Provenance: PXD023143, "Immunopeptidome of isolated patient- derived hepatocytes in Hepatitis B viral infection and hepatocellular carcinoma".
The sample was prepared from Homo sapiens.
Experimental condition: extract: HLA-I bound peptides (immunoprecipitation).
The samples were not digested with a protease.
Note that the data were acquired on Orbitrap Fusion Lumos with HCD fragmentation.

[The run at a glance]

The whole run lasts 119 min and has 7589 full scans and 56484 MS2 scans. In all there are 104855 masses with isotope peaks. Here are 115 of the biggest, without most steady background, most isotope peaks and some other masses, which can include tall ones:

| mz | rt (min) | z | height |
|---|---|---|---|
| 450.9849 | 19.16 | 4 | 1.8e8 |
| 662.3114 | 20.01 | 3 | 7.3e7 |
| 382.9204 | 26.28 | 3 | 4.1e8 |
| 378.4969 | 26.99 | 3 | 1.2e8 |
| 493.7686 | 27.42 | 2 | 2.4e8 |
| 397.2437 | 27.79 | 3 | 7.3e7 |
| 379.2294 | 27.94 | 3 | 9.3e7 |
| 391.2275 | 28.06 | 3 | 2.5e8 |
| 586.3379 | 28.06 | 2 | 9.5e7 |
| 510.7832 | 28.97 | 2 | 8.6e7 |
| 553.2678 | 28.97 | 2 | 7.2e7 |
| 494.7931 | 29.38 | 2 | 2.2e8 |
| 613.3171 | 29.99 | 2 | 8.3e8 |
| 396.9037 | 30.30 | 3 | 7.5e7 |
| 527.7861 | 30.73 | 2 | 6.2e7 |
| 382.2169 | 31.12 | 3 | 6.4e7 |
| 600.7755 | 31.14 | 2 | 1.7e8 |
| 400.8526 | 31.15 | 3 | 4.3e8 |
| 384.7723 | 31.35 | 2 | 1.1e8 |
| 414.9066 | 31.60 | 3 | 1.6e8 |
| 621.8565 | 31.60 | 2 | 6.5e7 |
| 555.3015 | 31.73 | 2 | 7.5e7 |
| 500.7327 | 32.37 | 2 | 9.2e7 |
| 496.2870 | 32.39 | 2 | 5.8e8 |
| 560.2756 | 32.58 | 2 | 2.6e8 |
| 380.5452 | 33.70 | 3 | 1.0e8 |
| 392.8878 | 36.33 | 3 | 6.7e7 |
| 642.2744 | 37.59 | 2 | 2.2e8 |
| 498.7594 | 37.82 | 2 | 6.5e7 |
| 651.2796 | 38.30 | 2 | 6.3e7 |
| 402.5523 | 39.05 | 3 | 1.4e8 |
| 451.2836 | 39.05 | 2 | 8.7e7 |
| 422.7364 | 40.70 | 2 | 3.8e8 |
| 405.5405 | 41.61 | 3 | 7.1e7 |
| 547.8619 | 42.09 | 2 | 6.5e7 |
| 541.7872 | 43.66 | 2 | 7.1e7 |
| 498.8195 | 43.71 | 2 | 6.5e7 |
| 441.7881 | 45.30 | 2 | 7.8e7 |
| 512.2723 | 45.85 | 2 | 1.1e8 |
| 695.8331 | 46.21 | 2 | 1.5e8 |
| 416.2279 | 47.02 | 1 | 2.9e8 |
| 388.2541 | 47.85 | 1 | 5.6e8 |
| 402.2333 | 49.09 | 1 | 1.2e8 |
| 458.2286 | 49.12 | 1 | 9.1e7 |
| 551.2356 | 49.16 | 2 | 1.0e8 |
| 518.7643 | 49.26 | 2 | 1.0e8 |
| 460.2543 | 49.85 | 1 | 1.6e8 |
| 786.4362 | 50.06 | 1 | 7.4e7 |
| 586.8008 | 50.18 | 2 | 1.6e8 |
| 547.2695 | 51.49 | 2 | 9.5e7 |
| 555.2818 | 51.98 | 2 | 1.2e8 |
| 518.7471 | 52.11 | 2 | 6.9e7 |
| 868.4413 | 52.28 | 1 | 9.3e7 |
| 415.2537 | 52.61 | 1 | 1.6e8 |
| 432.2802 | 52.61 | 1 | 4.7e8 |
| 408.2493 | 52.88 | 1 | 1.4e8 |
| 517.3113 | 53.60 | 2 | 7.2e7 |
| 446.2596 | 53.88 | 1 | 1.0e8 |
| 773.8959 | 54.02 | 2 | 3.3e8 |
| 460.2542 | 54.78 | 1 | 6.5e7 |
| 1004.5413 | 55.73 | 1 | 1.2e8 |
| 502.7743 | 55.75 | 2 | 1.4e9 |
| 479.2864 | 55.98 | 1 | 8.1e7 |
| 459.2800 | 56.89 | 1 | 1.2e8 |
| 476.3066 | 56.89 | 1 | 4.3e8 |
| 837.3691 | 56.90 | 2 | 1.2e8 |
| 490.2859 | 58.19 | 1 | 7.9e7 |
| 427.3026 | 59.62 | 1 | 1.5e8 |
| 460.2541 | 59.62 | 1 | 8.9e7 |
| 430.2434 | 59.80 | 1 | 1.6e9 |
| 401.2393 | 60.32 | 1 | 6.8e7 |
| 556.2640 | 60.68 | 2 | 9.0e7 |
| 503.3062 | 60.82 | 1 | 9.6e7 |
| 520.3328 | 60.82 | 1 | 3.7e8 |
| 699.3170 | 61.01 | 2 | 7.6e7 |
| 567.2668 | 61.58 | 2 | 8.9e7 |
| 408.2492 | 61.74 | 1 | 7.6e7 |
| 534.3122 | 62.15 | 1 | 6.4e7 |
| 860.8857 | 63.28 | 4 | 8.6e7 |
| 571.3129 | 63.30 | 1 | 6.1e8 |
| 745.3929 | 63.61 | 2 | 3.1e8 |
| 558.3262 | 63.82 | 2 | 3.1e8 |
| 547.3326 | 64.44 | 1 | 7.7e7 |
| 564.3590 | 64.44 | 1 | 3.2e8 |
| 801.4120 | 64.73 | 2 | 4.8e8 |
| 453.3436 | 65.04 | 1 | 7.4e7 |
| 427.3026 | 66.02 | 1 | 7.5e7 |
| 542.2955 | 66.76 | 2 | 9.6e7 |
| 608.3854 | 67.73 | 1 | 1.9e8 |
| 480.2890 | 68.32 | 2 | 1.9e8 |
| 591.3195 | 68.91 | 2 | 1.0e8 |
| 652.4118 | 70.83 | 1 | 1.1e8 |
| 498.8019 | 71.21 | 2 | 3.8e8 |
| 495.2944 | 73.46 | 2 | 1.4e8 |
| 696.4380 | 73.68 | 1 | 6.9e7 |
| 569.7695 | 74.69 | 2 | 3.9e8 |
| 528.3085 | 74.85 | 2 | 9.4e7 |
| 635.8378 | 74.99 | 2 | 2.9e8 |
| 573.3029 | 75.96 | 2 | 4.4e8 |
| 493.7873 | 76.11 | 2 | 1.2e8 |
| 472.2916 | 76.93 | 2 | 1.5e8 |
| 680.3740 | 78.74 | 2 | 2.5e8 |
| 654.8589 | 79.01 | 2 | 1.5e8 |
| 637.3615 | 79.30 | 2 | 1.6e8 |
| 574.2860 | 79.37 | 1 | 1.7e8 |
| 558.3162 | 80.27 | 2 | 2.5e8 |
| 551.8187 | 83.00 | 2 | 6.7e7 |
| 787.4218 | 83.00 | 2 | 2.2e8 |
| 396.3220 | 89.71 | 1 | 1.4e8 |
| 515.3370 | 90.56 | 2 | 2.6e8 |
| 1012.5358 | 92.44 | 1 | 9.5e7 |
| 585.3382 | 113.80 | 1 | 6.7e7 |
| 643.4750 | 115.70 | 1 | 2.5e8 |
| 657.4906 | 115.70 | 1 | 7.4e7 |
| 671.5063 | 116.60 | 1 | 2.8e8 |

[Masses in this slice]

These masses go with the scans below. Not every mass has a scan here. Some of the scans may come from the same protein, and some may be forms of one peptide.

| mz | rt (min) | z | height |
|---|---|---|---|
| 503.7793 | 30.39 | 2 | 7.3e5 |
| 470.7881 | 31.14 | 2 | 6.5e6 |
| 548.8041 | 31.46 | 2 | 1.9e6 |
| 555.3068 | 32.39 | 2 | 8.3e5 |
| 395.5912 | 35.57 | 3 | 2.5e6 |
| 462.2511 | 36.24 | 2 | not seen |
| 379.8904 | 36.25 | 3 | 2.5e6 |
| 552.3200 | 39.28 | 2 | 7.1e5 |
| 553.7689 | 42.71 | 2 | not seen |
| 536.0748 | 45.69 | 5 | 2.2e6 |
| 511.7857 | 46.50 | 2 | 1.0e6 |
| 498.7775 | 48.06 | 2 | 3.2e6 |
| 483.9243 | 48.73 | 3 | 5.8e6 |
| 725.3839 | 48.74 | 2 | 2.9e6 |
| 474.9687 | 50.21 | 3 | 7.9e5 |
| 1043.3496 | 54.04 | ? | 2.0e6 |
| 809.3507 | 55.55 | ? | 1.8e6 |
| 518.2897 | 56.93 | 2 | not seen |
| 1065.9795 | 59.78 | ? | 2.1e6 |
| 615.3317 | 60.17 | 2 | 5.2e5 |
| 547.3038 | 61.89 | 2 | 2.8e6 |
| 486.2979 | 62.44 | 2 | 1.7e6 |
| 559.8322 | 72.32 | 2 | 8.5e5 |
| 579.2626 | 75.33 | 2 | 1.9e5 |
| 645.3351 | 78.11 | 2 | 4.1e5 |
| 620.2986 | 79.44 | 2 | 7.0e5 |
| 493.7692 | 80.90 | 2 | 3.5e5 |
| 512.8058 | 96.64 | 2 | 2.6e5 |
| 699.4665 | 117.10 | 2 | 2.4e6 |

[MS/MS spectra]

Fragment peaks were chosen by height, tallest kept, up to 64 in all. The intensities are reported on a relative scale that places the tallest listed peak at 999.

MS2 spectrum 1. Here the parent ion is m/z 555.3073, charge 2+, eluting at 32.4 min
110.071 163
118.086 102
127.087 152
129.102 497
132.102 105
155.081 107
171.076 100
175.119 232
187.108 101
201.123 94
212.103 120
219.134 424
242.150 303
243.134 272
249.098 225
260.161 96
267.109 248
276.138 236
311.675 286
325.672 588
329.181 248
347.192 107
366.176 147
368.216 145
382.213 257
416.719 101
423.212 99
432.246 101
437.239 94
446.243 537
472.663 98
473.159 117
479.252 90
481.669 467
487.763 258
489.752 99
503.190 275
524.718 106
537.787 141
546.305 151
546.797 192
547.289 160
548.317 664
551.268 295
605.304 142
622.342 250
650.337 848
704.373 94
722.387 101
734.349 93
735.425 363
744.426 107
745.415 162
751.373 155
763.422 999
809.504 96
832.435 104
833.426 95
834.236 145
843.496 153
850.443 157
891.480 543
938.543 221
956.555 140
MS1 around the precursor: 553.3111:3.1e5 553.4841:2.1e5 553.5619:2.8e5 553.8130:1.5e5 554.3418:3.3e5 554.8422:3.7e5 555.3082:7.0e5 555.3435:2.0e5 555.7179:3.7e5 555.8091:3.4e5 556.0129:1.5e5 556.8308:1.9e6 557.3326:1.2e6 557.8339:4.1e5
Sequence: ERHQVIQTV
How sure: 0.95
Not ruled out: none in contention
Protein: Activity-dependent neuroprotector homeobox protein (ADNP, Q9H2P0)
Ions assigned: y1 (118.086) | y2 (219.134) | y3 (347.192) | b3 (423.212) | b4 (551.268) | b4^2 (276.138) | b5 (650.337) | b5^2 (325.672) | b6 (763.422) | b6^2 (382.213) | b7 (891.480) | b7^2 (446.243) | y2-18 (201.123) | y3-18 (329.181) | b6-18 (745.415) | b7-18^2 (437.239) | b8-18^2 (487.763) | a5 (622.342) | a6 (735.425) | prec-18^2 (546.305) | prec-17^2 (546.797) | internal-IQ (242.150) | Imm-H (110.071)

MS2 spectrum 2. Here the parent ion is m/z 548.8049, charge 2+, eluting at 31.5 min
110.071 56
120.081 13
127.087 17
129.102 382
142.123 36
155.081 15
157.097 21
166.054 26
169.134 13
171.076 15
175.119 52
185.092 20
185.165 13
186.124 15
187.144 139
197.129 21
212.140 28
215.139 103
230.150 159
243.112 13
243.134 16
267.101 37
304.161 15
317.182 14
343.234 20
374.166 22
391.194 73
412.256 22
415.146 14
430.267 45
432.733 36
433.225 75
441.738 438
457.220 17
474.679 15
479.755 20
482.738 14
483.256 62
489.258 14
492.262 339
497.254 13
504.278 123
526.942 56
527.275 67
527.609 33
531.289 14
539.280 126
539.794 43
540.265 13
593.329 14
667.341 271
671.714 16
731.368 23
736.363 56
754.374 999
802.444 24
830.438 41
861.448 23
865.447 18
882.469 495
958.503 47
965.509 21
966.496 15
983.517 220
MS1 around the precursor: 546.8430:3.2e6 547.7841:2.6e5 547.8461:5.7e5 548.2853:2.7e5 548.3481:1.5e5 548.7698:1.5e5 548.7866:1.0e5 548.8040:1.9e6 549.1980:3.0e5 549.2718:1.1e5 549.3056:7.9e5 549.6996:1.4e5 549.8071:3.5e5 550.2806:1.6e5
Sequence: ITKSYLSER
How sure: 0.99
Not ruled out: none in contention
Protein: N-acetyltransferase 8 (NAT8, Q9UHE5)
Ions assigned: y1 (175.119) | y2 (304.161) | y3 (391.194) | y4 (504.278) | y5 (667.341) | y6 (754.374) | y7 (882.469) | y7^2 (441.738) | y8 (983.517) | y8^2 (492.262) | b2 (215.139) | b3 (343.234) | b4 (430.267) | b5 (593.329) | y3-17 (374.166) | y6-18 (736.363) | y7-17 (865.447) | y7-18^2 (432.733) | y7-17^2 (433.225) | y8-18 (965.509) | y8-17 (966.496) | y8-18^2 (483.256) | b2-18 (197.129) | b4-18 (412.256) | a2 (187.144) | prec-18^2 (539.794) | internal-TK-18 (212.140) | internal-TK (230.150) | internal-TKS (317.182)

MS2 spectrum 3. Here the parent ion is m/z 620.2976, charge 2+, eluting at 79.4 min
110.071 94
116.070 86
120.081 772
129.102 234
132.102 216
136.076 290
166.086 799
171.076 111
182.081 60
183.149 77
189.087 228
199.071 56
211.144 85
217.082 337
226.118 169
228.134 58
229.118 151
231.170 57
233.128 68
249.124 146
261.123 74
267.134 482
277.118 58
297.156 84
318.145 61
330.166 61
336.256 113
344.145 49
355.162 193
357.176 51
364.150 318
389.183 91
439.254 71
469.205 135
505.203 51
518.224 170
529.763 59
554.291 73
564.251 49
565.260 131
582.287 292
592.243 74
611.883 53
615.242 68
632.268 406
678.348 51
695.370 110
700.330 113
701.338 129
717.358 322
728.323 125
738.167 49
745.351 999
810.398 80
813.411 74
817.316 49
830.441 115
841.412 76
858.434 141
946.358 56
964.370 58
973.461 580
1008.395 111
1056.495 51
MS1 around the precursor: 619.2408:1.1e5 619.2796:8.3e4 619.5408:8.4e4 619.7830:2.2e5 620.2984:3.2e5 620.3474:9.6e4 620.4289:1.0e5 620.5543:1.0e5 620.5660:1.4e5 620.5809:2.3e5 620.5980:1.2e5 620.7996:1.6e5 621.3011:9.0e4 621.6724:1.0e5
Sequence: YPQENIIDTF
How sure: 0.98
Not ruled out: none in contention
Protein: Glycylpeptide N-tetradecanoyltransferase 1 (NMT1, P30419)
Ions assigned: y1 (166.086) | y2 (267.134) | b2 (261.123) | b3 (389.183) | b4 (518.224) | b5 (632.268) | b6 (745.351) | b7 (858.434) | b8 (973.461) | y2-18 (249.124) | y3-18 (364.150) | b5-17 (615.242) | b6-17 (728.323) | b7-17 (841.412) | b9-18 (1056.495) | a2 (233.128) | a6 (717.358) | a7 (830.441) | internal-DT-28 (189.087) | internal-DT-18 (199.071) | internal-DT (217.082) | internal-PQ (226.118) | internal-NI (228.134) | internal-ID (229.118) | internal-IDT (330.166) | internal-PQE (355.162) | internal-ENI (357.176) | internal-PQEN (469.205) | internal-PQENI (582.287) | internal-PQENII (695.370) | Imm-F (120.081) | Imm-Y (136.076)

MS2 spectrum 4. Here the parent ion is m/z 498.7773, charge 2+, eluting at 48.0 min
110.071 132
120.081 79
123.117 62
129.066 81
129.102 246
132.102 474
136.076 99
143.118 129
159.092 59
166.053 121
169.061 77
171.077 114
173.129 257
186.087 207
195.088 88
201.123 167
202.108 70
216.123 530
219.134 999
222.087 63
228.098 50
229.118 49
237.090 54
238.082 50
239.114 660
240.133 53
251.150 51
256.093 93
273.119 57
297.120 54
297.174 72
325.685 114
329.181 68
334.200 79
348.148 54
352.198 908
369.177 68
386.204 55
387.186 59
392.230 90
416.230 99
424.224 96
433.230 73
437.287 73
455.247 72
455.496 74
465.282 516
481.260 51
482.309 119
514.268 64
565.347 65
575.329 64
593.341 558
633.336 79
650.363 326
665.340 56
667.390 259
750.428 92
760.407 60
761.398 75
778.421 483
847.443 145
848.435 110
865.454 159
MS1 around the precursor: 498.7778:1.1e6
Sequence: THLLQGQSL
How sure: 0.99
Not ruled out: none in contention
Protein: T-cell surface glycoprotein CD4 (CD4, P01730)
Ions assigned: y1 (132.102) | y2 (219.134) | b2 (239.114) | b3 (352.198) | b4 (465.282) | b5 (593.341) | b5^2 (297.174) | b6 (650.363) | b6^2 (325.685) | b7 (778.421) | b8 (865.454) | b8^2 (433.230) | y2-18 (201.123) | y3-18 (329.181) | y4-18 (386.204) | y4-17 (387.186) | b5-18 (575.329) | b6-17 (633.336) | b7-18 (760.407) | b7-17 (761.398) | b8-18 (847.443) | b8-18^2 (424.224) | a4 (437.287) | a5 (565.347) | a7 (750.428) | internal-QG (186.087) | internal-HL (251.150) | internal-GQS (273.119) | Imm-H (110.071)

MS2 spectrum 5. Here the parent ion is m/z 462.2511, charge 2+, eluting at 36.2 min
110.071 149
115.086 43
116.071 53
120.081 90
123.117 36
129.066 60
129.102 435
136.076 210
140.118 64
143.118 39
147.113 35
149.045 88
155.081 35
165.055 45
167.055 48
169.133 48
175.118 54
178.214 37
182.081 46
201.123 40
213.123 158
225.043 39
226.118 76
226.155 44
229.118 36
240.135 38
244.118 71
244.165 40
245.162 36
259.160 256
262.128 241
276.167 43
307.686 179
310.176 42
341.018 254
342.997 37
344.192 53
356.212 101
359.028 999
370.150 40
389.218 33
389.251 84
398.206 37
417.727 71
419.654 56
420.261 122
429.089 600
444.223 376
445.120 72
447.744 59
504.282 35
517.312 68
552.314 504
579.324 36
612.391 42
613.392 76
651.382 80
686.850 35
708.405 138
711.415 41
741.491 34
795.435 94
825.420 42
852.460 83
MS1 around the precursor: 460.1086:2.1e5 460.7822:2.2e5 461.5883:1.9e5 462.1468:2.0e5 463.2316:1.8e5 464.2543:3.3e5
Sequence: AGSGVYITR
How sure: 0.99
Not ruled out: none in contention
Protein: Nucleus accumbens-associated protein 2 (NACC2, Q96BF6)
Ions assigned: y1 (175.118) | y2 (276.167) | y3 (389.251) | y4 (552.314) | y5 (651.382) | y6 (708.405) | y7 (795.435) | y8 (852.460) | b2 (129.066) | y7-18^2 (389.218) | y8-18^2 (417.727) | Imm-Y (136.076)

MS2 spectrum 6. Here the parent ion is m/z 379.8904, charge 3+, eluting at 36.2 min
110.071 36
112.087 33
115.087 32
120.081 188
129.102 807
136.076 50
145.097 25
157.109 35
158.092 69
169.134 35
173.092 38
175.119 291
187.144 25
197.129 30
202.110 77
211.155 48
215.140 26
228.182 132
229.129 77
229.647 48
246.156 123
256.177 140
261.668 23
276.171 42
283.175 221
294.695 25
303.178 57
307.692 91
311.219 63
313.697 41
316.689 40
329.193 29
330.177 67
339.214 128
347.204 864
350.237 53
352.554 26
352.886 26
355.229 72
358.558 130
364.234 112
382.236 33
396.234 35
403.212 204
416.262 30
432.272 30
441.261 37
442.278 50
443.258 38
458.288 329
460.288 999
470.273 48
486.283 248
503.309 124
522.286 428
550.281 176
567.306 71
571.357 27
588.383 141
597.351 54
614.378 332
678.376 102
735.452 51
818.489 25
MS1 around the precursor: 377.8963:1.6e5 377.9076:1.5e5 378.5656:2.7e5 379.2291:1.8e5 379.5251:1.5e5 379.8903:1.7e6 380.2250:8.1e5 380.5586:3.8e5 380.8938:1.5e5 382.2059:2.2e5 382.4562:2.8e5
Sequence: RVM[Oxidation]FKITAR
How sure: 0.99
Not ruled out: none in contention
Protein: Sodium/potassium-transporting ATPase subunit beta-3 (ATP1B3, P54709)
Ions assigned: y1 (175.119) | y2 (246.156) | y3 (347.204) | y4 (460.288) | y5 (588.383) | y5^2 (294.695) | y6 (735.452) | b2 (256.177) | b3 (403.212) | b3^2 (202.110) | b4 (550.281) | b5 (678.376) | b6^2 (396.234) | y1-18 (157.109) | y1-17 (158.092) | y2-17 (229.129) | y3-18 (329.193) | y3-17 (330.177) | y4-18 (442.278) | y4-17 (443.258) | y5-17 (571.357) | y7-64 (818.489) | b2-17^2 (120.081) | b3-64 (339.214) | b4-64 (486.283) | b5-64 (614.378) | a2 (228.182) | a4 (522.286) | prec-64^3 (358.558) | internal-TA-28 (145.097) | internal-TA (173.092) | internal-IT-28 (187.144) | internal-IT-18 (197.129) | internal-IT (215.140) | internal-FK (276.171) | Imm-R-17 (112.087)

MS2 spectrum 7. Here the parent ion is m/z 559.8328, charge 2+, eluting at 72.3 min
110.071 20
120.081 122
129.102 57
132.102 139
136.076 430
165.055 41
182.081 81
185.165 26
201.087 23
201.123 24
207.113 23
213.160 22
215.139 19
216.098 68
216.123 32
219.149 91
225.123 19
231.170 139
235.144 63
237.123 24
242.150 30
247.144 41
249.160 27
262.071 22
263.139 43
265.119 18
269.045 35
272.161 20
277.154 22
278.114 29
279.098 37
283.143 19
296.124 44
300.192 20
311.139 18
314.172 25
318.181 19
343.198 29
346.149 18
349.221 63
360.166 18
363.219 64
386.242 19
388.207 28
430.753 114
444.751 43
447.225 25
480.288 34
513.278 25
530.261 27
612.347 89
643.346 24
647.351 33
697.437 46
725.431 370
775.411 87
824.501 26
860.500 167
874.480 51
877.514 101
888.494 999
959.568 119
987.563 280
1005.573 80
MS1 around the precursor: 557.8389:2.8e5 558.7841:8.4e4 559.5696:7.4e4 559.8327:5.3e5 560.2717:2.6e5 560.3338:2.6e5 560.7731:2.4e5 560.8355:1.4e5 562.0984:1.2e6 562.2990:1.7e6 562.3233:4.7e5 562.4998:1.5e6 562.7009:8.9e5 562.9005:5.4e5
Sequence: IQDRVLYVL
How sure: 0.99
Not ruled out: none in contention
Protein: Acyl carrier protein, mitochondrial (NDUFAB1, O14561)
Ions assigned: y1 (132.102) | y2 (231.170) | y7 (877.514) | y8 (1005.573) | b2 (242.150) | b4 (513.278) | b5 (612.347) | b6 (725.431) | b6^2 (363.219) | b7 (888.494) | b7^2 (444.751) | b8 (987.563) | y2-18 (213.160) | b2-17 (225.123) | a6 (697.437) | a7 (860.500) | a8 (959.568) | internal-YV-28 (235.144) | internal-LY-28 (249.160) | internal-YV (263.139) | internal-LY (277.154) | Imm-Y (136.076)

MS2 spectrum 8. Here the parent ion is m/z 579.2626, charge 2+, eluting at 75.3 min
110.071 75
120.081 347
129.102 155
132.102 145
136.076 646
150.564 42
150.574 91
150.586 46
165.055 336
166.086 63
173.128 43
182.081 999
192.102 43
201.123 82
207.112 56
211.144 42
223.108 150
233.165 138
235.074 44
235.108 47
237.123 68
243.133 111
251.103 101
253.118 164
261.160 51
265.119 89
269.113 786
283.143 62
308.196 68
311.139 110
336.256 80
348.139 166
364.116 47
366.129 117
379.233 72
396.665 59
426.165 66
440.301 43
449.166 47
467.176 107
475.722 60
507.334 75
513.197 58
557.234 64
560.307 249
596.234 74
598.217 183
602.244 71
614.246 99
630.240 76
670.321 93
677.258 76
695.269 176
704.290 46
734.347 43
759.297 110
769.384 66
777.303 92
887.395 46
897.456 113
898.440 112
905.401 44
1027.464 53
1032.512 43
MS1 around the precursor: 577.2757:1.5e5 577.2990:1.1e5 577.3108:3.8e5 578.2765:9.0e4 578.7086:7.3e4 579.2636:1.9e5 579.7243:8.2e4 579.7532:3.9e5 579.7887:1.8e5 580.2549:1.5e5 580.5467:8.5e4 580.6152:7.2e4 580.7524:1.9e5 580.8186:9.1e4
Sequence: SM[Oxidation]ESFPPLAY
How sure: 0.99
Not ruled out: none in contention
Protein: Protein PRRC1 (PRRC1, Q96M27)
Ions assigned: y1 (182.081) | y2 (253.118) | y5 (560.307) | b2 (235.074) | b3 (364.116) | b5 (598.217) | b6 (695.269) | b8 (905.401) | y2-18 (235.108) | b6-18 (677.258) | b8-18 (887.395) | internal-PPL (308.196) | internal-PPLA (379.233) | Imm-F (120.081) | Imm-Y (136.076)

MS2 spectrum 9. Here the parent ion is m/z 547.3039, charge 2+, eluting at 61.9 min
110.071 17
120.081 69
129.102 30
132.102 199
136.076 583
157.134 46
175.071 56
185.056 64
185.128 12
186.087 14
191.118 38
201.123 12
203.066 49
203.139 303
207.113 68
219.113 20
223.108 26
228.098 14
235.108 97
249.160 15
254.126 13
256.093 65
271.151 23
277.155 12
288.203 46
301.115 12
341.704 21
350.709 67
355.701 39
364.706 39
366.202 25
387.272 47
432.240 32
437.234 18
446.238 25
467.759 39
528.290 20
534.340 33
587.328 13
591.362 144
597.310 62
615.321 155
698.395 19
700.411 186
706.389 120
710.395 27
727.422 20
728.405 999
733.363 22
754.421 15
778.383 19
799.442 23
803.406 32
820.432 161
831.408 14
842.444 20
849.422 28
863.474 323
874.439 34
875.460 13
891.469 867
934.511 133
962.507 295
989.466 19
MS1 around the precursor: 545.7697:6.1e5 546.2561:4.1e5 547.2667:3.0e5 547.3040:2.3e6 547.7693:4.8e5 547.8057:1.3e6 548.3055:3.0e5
Sequence: NRIGSSLYAL
How sure: 0.99
Not ruled out: none in contention
Protein: Sorting nexin-6 (SNX6, Q9UNH7)
Ions assigned: y1 (132.102) | y2 (203.139) | y3 (366.202) | b2 (271.151) | b5 (528.290) | b6 (615.321) | b7 (728.405) | b7^2 (364.706) | b8 (891.469) | b8^2 (446.238) | b9 (962.507) | y2-18 (185.128) | b2-17 (254.126) | b6-18 (597.310) | b7-18 (710.395) | b7-18^2 (355.701) | b8-17 (874.439) | b8-18^2 (437.234) | a6 (587.328) | a7 (700.411) | a8 (863.474) | a9 (934.511) | internal-SS (175.071) | internal-SL (201.123) | internal-YA-28 (207.113) | internal-YA (235.108) | internal-LY-28 (249.160) | internal-LY (277.155) | Imm-Y (136.076)
Probably co-isolated: DSANDGFVRL, charge 2, m/z 547.27; its peaks: b2 (203.066) | y2 (288.203) | y3 (387.272) | y4 (534.340) | y5 (591.362) | y6 (706.389) | y7 (820.432)

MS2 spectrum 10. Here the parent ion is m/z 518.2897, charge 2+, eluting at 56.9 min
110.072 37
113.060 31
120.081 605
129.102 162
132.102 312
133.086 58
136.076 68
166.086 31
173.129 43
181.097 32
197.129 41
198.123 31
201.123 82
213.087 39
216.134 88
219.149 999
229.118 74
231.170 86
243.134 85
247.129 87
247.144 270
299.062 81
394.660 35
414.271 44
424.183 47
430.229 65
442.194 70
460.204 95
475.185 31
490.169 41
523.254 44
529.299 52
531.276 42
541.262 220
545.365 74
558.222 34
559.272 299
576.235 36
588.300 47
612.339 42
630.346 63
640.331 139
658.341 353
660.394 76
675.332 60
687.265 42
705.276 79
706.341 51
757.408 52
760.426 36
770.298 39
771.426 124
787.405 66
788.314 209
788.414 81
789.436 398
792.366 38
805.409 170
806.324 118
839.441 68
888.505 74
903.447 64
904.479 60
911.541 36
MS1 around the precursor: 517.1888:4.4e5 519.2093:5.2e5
Sequence: FVEDSKVVL
How sure: 0.99
Not ruled out: none in contention
Protein: Guanine nucleotide exchange protein SMCR8 (SMCR8, Q8TEV9)
Ions assigned: y1 (132.102) | y2 (231.170) | y5 (545.365) | y6 (660.394) | y7 (789.436) | y8 (888.505) | b2 (247.144) | b6 (706.341) | b7 (805.409) | b8 (904.479) | y7-18 (771.426) | b7-18 (787.405) | a2 (219.149) | internal-SK-18 (198.123) | internal-VE-28 (201.123) | internal-SK (216.134) | internal-VE (229.118) | internal-SKVV (414.271) | internal-DSKV (430.229) | internal-EDSK (460.204) | Imm-F (120.081)

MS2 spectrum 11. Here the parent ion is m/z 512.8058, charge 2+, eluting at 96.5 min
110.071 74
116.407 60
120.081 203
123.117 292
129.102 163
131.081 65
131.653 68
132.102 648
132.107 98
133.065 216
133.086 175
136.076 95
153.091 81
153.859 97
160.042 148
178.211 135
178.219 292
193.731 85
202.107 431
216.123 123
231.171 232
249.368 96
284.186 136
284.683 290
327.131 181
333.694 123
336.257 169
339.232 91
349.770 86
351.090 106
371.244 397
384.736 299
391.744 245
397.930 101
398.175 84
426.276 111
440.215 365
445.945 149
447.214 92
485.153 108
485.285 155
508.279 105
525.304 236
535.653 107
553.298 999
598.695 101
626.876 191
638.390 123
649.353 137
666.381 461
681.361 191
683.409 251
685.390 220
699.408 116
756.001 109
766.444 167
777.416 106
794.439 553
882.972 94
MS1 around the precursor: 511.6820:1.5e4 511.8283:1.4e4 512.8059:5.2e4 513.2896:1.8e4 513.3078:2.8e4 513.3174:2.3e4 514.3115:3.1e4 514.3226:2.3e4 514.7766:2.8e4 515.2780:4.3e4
Sequence: LPDNILQVL
How sure: 0.90
Not ruled out: none in contention
Protein: Neurobeachin-like protein 1 (NBEAL1, Q6ZS30)
Ions assigned: y1 (132.102) | y2 (231.171) | b4 (440.215) | b5 (553.298) | b6 (666.381) | b7 (794.439) | b6-17 (649.353) | b7-17 (777.416) | a5 (525.304) | a6 (638.390) | a7 (766.444) | internal-PDN (327.131) | internal-PDNILQ (681.361)

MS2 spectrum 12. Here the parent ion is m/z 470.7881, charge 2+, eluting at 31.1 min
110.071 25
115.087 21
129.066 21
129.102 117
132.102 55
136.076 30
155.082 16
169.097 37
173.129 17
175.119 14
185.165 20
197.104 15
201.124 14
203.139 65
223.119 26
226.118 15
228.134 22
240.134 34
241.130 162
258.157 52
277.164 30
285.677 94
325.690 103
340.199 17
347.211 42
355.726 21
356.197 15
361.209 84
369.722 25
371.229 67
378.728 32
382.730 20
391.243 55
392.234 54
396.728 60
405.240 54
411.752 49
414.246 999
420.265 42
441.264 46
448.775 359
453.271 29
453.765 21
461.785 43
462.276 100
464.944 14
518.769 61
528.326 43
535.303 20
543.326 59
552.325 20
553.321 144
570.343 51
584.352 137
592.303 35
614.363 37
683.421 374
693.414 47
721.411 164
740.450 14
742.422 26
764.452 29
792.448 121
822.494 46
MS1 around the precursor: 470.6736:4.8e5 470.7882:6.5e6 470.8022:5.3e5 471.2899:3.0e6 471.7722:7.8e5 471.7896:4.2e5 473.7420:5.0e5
Sequence: TRVGRPAAL
How sure: 0.99
Not ruled out: none in contention
Protein: Receptor activity-modifying protein 2 (RAMP2, O60895)
Ions assigned: y1 (132.102) | y2 (203.139) | y4 (371.229) | y6 (584.352) | y7 (683.421) | y8^2 (420.265) | b2 (258.157) | b4 (414.246) | b5 (570.343) | b5^2 (285.677) | b7^2 (369.722) | b8^2 (405.240) | y8-17 (822.494) | y8-17^2 (411.752) | b2-17 (241.130) | b3-17 (340.199) | b5-17 (553.321) | b5-17^2 (277.164) | b6-17^2 (325.690) | b7-17 (721.411) | b7-17^2 (361.209) | b8-17 (792.448) | b8-17^2 (396.728) | prec-18^2 (461.785) | prec-17^2 (462.276) | internal-PA (169.097) | internal-PAA (240.134)

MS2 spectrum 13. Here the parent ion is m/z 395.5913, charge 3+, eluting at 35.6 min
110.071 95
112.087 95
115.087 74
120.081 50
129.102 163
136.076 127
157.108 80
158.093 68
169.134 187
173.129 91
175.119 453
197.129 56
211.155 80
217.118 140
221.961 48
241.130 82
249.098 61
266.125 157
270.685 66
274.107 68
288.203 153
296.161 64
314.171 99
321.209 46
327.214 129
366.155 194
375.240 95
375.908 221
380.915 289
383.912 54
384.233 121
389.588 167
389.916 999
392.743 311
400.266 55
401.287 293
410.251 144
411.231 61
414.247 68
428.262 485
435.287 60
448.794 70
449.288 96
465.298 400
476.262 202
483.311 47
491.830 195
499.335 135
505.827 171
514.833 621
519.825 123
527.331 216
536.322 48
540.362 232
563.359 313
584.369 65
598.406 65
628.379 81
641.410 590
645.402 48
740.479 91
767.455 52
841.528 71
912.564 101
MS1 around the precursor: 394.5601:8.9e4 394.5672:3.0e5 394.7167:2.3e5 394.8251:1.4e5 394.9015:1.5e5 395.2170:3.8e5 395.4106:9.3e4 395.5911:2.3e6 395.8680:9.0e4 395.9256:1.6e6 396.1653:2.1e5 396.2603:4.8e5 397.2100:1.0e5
Sequence: RVATVTRILR
How sure: 0.99
Not ruled out: none in contention
Protein: Proteasome subunit beta type-10 (PSMB10, P40306)
Ions assigned: y1 (175.119) | y2 (288.203) | y3 (401.287) | y8^2 (465.298) | y9^2 (514.833) | b3 (327.214) | b4 (428.262) | b5 (527.331) | b6 (628.379) | b7^2 (392.743) | b8^2 (449.288) | b9^2 (505.827) | y1-18 (157.108) | y1-17 (158.093) | y4-17 (540.362) | y4-17^2 (270.685) | y5-17 (641.410) | y5-17^2 (321.209) | y6-17 (740.479) | y7-17 (841.528) | y8-17 (912.564) | b2-17^2 (120.081) | b4-18 (410.251) | b4-17 (411.231) | b7-17 (767.455) | b7-17^2 (384.233) | a4 (400.266) | a5 (499.335) | prec-18^3 (389.588) | prec-17^3 (389.916) | Imm-R-17 (112.087)

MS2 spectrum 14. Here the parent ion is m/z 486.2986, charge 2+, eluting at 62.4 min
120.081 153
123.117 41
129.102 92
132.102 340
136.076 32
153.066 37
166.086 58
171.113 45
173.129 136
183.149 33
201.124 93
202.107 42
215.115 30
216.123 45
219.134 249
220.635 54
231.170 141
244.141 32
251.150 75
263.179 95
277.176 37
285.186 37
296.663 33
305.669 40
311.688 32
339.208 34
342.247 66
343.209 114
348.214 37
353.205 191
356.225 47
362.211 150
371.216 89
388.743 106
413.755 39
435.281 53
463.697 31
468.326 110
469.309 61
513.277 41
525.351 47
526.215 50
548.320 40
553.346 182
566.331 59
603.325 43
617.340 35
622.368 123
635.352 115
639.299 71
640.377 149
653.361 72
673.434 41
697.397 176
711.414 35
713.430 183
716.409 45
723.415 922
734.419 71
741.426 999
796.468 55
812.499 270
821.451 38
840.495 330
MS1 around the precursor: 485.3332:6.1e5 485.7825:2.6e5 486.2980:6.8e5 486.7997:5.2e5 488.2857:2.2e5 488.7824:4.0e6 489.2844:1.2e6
Sequence: SRVPLSTVL
How sure: 0.99
Not ruled out: none in contention
Protein: Nischarin (NISCH, Q9Y2I1)
Ions assigned: y1 (132.102) | y2 (231.170) | b2 (244.141) | b3 (343.209) | b4^2 (220.635) | b5 (553.346) | b5^2 (277.176) | b6 (640.377) | b7 (741.426) | b7^2 (371.216) | b8 (840.495) | b6-18 (622.368) | b6-18^2 (311.688) | b7-18 (723.415) | b7-18^2 (362.211) | a5 (525.351) | a7 (713.430) | a8 (812.499) | internal-LS-28 (173.129) | internal-LS (201.124)

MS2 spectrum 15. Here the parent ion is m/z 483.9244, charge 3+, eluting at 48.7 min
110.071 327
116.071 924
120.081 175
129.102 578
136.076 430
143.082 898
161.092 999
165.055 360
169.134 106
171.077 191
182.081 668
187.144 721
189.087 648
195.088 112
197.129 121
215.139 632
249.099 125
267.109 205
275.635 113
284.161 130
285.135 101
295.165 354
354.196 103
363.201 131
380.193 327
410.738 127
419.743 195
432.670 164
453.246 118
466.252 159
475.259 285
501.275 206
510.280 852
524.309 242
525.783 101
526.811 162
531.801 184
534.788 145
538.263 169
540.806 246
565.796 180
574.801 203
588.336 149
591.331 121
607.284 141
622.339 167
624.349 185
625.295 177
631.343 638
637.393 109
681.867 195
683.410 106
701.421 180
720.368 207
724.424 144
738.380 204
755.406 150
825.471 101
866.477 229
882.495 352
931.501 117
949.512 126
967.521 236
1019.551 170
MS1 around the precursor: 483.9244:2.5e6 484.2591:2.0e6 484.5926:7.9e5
Sequence: STLEHGTSLKTLY
How sure: 0.99
Not ruled out: none in contention
Protein: Nuclear receptor coactivator 7 (NCOA7, Q8NI08)
Ions assigned: y1 (182.081) | y2 (295.165) | y4 (524.309) | y5 (637.393) | y6 (724.424) | y7 (825.471) | y8 (882.495) | y9 (1019.551) | y9^2 (510.280) | y10^2 (574.801) | y11^2 (631.343) | y12^2 (681.867) | b2 (189.087) | b6 (625.295) | y9-18^2 (501.275) | y10-18^2 (565.796) | y11-18^2 (622.339) | b2-18 (171.077) | b3-18 (284.161) | b5-18^2 (275.635) | b6-18 (607.284) | a2 (161.092) | internal-TL-28 (187.144) | internal-HG (195.088) | internal-TL-18 (197.129) | internal-TL (215.139) | internal-EH-18 (249.099) | internal-EH (267.109) | internal-LEH (380.193) | Imm-H (110.071) | Imm-Y (136.076)

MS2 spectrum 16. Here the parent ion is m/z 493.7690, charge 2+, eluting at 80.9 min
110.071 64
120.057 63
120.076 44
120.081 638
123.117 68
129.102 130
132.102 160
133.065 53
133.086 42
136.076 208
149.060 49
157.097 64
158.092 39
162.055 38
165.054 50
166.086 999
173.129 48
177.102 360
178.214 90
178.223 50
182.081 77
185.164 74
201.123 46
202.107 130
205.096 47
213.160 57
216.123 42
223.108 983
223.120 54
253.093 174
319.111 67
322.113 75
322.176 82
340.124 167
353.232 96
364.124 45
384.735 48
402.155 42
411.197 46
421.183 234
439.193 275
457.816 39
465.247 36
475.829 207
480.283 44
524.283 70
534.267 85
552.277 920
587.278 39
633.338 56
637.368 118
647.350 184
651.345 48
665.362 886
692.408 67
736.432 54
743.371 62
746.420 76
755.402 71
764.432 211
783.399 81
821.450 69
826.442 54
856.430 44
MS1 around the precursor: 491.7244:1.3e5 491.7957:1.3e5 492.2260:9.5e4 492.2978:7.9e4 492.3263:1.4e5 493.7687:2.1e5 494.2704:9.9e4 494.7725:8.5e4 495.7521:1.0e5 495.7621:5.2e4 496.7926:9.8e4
Sequence: DHSVLLVGF
How sure: 0.99
Not ruled out: none in contention
Protein: Cathepsin W (CTSW, P56202)
Ions assigned: y1 (166.086) | y2 (223.108) | y3 (322.176) | b2 (253.093) | b3 (340.124) | b4 (439.193) | b5 (552.277) | b6 (665.362) | b7 (764.432) | b8 (821.450) | y2-18 (205.096) | b3-18 (322.113) | b4-18 (421.183) | b5-18 (534.267) | b6-18 (647.350) | b7-18 (746.420) | a4 (411.197) | a5 (524.283) | a6 (637.368) | a7 (736.432) | internal-VG-28 (129.102) | internal-VG (157.097) | internal-VL-28 (185.164) | internal-VL (213.160) | Imm-H (110.071) | Imm-F (120.081)

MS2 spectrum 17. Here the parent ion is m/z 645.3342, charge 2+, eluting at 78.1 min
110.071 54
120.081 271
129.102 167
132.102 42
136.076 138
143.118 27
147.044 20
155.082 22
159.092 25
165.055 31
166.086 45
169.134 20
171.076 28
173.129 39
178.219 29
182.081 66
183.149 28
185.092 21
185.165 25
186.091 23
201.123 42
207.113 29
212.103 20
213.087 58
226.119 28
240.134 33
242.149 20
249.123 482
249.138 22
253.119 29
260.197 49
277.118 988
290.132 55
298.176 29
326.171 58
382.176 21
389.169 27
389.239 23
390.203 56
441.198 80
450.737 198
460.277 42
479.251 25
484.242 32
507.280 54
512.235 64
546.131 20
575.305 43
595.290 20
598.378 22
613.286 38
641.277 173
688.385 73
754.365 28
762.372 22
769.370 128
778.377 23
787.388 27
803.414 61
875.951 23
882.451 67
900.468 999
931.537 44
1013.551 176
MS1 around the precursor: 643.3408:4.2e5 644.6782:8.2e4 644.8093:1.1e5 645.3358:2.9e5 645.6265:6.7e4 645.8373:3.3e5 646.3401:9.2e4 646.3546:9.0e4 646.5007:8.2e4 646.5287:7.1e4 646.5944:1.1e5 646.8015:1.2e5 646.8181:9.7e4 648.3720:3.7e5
Sequence: FEIPDIDAEKL
How sure: 0.99
Not ruled out: none in contention
Protein: Acyl carrier protein, mitochondrial (NDUFAB1, O14561)
Ions assigned: y1 (132.102) | y2 (260.197) | y3 (389.239) | y4 (460.277) | y5 (575.305) | y6 (688.385) | y7 (803.414) | y8 (900.468) | y8^2 (450.737) | y9 (1013.551) | y9^2 (507.280) | b2 (277.118) | b3 (390.203) | y8-18 (882.451) | a2 (249.123) | internal-PD-28 (185.092) | internal-PD (213.087) | internal-IPD (326.171) | internal-PDID (441.198) | internal-PDIDA (512.235) | internal-PDIDAE (641.277) | Imm-F (120.081)

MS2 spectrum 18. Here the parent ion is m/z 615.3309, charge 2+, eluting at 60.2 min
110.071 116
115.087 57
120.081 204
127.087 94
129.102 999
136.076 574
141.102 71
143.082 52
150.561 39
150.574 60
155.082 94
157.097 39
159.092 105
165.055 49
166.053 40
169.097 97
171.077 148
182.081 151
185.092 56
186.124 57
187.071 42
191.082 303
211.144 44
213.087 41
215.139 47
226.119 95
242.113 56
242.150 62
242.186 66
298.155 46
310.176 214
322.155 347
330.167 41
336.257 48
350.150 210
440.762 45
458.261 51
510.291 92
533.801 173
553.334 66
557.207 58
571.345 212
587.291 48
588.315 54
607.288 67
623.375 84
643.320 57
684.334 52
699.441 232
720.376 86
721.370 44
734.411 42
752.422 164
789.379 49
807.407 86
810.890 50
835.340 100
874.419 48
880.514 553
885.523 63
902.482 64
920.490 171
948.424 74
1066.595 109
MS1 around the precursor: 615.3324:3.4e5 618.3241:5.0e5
Sequence: YWKELSLKY
How sure: 0.99
Not ruled out: none in contention
Protein: Nuclear distribution protein nudE-like 1 (NDEL1, Q9GZM8)
Ions assigned: y1 (182.081) | y2 (310.176) | y4 (510.291) | y5 (623.375) | y6 (752.422) | y7 (880.514) | y7^2 (440.762) | y8 (1066.595) | y8^2 (533.801) | b2 (350.150) | b4 (607.288) | b5 (720.376) | b6 (807.407) | b7 (920.490) | y6-18 (734.411) | b7-18 (902.482) | a2 (322.155) | internal-LK (242.186) | internal-ELS (330.167) | internal-KELS (458.261) | Imm-Y (136.076) | Imm-W (159.092)

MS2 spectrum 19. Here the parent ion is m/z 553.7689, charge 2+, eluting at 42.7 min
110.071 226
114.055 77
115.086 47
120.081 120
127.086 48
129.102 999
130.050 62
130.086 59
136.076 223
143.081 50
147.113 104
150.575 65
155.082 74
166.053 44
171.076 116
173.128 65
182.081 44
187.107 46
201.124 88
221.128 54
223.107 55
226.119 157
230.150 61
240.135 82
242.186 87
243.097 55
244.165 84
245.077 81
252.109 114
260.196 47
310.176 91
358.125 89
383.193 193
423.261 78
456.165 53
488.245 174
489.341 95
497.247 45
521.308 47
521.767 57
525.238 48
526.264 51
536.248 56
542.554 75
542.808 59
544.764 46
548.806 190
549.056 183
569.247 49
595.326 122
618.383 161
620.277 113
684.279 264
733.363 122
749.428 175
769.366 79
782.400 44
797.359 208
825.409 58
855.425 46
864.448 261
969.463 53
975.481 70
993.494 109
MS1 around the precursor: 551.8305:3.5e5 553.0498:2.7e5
Sequence: HNGM[Oxidation]IDLKY
How sure: 0.99
Not ruled out: none in contention
Protein: Sodium/potassium-transporting ATPase subunit beta-3 (ATP1B3, P54709)
Ions assigned: y1 (182.081) | y2 (310.176) | y3 (423.261) | y7 (855.425) | y8 (969.463) | b2 (252.109) | b4 (456.165) | b5 (569.247) | b6 (684.279) | b7 (797.359) | b6-64 (620.277) | b7-64 (733.363) | a7 (769.366) | prec-64^2 (521.767) | prec-18^2 (544.764) | Imm-H (110.071) | Imm-Y (136.076)

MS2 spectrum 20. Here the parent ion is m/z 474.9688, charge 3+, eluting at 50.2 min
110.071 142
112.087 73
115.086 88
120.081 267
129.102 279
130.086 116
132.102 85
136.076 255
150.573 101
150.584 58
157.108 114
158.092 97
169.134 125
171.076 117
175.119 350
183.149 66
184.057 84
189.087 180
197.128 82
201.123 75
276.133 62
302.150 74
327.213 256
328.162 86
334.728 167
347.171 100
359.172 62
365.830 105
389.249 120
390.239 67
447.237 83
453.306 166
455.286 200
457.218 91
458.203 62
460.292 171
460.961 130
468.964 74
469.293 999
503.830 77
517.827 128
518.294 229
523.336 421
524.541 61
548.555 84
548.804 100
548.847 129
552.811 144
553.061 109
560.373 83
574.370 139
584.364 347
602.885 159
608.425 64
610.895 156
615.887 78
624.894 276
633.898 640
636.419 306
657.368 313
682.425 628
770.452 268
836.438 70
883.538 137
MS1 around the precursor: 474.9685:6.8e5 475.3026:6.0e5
Sequence: RVAPVLIREITR
How sure: 0.99
Not ruled out: none in contention
Protein: Glycylpeptide N-tetradecanoyltransferase 1 (NMT1, P30419) (or a close relative)
Ions assigned: y1 (175.119) | y3 (389.249) | y4 (518.294) | y9^2 (548.847) | y10^2 (584.364) | y11^2 (633.898) | b3 (327.213) | b5 (523.336) | b6 (636.419) | b8^2 (453.306) | b9^2 (517.827) | b10^2 (574.370) | b11^2 (624.894) | y1-18 (157.108) | y1-17 (158.092) | y5-17 (657.368) | y6-17 (770.452) | y7-17 (883.538) | b2-17^2 (120.081) | b11-18^2 (615.887) | a6 (608.425) | prec-18^3 (468.964) | prec-17^3 (469.293) | internal-PV-28 (169.134) | internal-PV (197.128) | Imm-R-17 (112.087)

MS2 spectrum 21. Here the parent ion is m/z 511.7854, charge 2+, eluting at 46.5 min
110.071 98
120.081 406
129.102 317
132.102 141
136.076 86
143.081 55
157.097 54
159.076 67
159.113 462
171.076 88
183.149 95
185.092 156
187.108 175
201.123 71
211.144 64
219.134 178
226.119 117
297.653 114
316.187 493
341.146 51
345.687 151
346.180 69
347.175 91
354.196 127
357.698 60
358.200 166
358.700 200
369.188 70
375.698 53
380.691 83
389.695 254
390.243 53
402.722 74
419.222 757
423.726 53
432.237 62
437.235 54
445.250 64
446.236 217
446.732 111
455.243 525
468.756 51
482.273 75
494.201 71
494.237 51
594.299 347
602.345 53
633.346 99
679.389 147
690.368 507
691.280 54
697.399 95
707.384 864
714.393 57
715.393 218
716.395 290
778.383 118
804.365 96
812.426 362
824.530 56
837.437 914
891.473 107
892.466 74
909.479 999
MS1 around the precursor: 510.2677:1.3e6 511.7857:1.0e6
Sequence: LPDRPQPSL
How sure: 0.99
Not ruled out: none in contention
Protein: Nuclear receptor subfamily 0 group B member 2 (NR0B2, Q15466)
Ions assigned: y1 (132.102) | y2 (219.134) | y3 (316.187) | y6 (697.399) | y7 (812.426) | y8 (909.479) | y8^2 (455.243) | b2 (211.144) | b4 (482.273) | b6 (707.384) | b6^2 (354.196) | b7^2 (402.722) | b8 (891.473) | b8^2 (446.236) | y2-18 (201.123) | y6-18 (679.389) | y8-17^2 (446.732) | b8-18^2 (437.235) | a2 (183.149) | internal-PS-28 (157.097) | internal-PS (185.092) | internal-PQ (226.119) | internal-PDR (369.188) | internal-PDRPQ (594.299)
Probably co-isolated: SVFGGWKSR, charge 2, m/z 512.27; its peaks: b2 (187.108) | y3 (390.243) | y5 (633.346) | y6 (690.368) | y7 (837.437)

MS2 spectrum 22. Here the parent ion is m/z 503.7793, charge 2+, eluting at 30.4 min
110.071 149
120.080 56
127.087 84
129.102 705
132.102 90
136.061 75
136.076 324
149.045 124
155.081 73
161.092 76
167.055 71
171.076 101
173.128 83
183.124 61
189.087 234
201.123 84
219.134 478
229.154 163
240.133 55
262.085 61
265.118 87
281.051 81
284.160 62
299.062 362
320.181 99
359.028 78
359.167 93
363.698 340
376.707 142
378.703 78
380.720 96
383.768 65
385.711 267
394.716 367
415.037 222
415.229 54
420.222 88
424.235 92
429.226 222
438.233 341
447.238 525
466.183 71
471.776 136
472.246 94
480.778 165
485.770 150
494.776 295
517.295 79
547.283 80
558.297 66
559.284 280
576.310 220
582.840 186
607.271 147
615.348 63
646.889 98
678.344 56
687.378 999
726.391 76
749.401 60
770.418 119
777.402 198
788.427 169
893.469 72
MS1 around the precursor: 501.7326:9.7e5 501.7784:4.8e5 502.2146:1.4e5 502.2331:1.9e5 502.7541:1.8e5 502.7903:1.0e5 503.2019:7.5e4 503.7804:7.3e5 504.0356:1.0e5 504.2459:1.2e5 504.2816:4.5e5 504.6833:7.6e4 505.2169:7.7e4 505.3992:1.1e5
Sequence: SRDISKTSL
How sure: 0.95
Not ruled out: none in contention
Protein: Guanine nucleotide exchange protein SMCR8 (SMCR8, Q8TEV9)
Ions assigned: y1 (132.102) | y2 (219.134) | y3 (320.181) | b3 (359.167) | b5 (559.284) | b6 (687.378) | b7 (788.427) | b7^2 (394.716) | b8^2 (438.233) | y2-18 (201.123) | y5-18 (517.295) | b7-18 (770.418) | b7-18^2 (385.711) | b8-18^2 (429.226) | prec-18^2 (494.776)

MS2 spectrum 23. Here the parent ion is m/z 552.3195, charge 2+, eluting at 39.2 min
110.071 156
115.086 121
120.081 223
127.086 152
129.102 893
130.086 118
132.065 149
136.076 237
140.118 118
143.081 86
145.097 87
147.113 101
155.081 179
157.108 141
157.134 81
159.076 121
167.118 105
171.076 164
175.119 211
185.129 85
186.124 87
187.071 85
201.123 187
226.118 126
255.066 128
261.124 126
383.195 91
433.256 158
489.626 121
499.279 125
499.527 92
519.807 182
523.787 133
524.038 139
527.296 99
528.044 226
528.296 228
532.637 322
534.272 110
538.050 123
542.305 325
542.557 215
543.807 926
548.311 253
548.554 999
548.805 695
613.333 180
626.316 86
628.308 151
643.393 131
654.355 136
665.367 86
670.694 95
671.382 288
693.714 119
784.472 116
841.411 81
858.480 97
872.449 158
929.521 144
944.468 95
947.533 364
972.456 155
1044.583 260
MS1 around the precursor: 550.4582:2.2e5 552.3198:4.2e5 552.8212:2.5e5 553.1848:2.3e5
Sequence: RYLPLSQAR
How sure: 0.99
Not ruled out: none in contention
Protein: Methionine synthase (MTR, Q99707)
Ions assigned: y1 (175.119) | y6 (671.382) | y7 (784.472) | y8 (947.533) | b3 (433.256) | b5 (643.393) | b7 (858.480) | b8 (929.521) | y1-18 (157.108) | y6-17 (654.355) | prec-17^2 (543.807) | Imm-Y (136.076)

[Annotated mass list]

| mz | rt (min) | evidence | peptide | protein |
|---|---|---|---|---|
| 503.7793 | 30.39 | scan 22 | SRDISKTSL | SMCR8 |
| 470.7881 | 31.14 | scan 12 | TRVGRPAAL | RAMP2 |
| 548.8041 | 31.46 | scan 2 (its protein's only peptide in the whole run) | ITKSYLSER | NAT8 (rests on one peptide) |
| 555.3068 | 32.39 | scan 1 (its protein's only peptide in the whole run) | ERHQVIQTV | ADNP (rests on one peptide) |
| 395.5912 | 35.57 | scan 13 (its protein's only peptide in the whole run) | RVATVTRILR | PSMB10 (rests on one peptide) |
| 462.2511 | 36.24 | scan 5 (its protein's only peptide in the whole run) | AGSGVYITR | NACC2 (rests on one peptide) |
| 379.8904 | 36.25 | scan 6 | RVM[Oxidation]FKITAR | ATP1B3 |
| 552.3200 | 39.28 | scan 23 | RYLPLSQAR | MTR |
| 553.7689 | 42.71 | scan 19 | HNGM[Oxidation]IDLKY | ATP1B3 |
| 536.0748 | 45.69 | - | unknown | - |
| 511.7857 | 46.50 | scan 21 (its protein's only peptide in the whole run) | LPDRPQPSL | NR0B2 (rests on one peptide) |
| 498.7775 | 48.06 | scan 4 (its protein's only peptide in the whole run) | THLLQGQSL | CD4 (rests on one peptide) |
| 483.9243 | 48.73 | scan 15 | STLEHGTSLKTLY | NCOA7 |
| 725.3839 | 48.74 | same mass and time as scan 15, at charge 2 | STLEHGTSLKTLY | NCOA7 |
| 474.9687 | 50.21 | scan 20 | RVAPVLIREITR | NMT1 (or a close relative) |
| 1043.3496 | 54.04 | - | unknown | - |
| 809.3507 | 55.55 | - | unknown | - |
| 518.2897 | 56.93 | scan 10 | FVEDSKVVL | SMCR8 |
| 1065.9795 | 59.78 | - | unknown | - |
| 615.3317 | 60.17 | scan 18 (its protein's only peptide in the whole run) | YWKELSLKY | NDEL1 (rests on one peptide) |
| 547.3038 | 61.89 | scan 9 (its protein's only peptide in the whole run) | NRIGSSLYAL | SNX6 (rests on one peptide) |
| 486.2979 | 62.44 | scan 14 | SRVPLSTVL | NISCH |
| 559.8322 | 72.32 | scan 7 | IQDRVLYVL | NDUFAB1 |
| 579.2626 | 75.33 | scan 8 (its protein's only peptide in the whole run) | SM[Oxidation]ESFPPLAY | PRRC1 (rests on one peptide) |
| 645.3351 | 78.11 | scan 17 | FEIPDIDAEKL | NDUFAB1 |
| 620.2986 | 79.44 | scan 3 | YPQENIIDTF | NMT1 |
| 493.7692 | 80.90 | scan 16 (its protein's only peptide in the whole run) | DHSVLLVGF | CTSW (rests on one peptide) |
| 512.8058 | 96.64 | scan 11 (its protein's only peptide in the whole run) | LPDNILQVL | NBEAL1 (rests on one peptide) |
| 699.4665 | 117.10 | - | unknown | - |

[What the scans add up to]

- Scans 3 and 20: 2 peptides of Glycylpeptide N-tetradecanoyltransferase 1 (NMT1, P30419). These scans cover residues 258-269 and 376-385 of its 496 residues. 1 of the peptides could also come from a close relative.
- Scans 6 and 19: 2 peptides of Sodium/potassium-transporting ATPase subunit beta-3 (ATP1B3, P54709). These scans cover residues 206-214 and 270-278 of its 279 residues.
- Scans 7 and 17: 2 peptides of Acyl carrier protein, mitochondrial (NDUFAB1, O14561). These scans cover residues 79-87 and 128-138 of its 156 residues.
- Scans 10 and 22: 2 peptides of Guanine nucleotide exchange protein SMCR8 (SMCR8, Q8TEV9). These scans cover residues 117-125 and 660-668 of its 937 residues.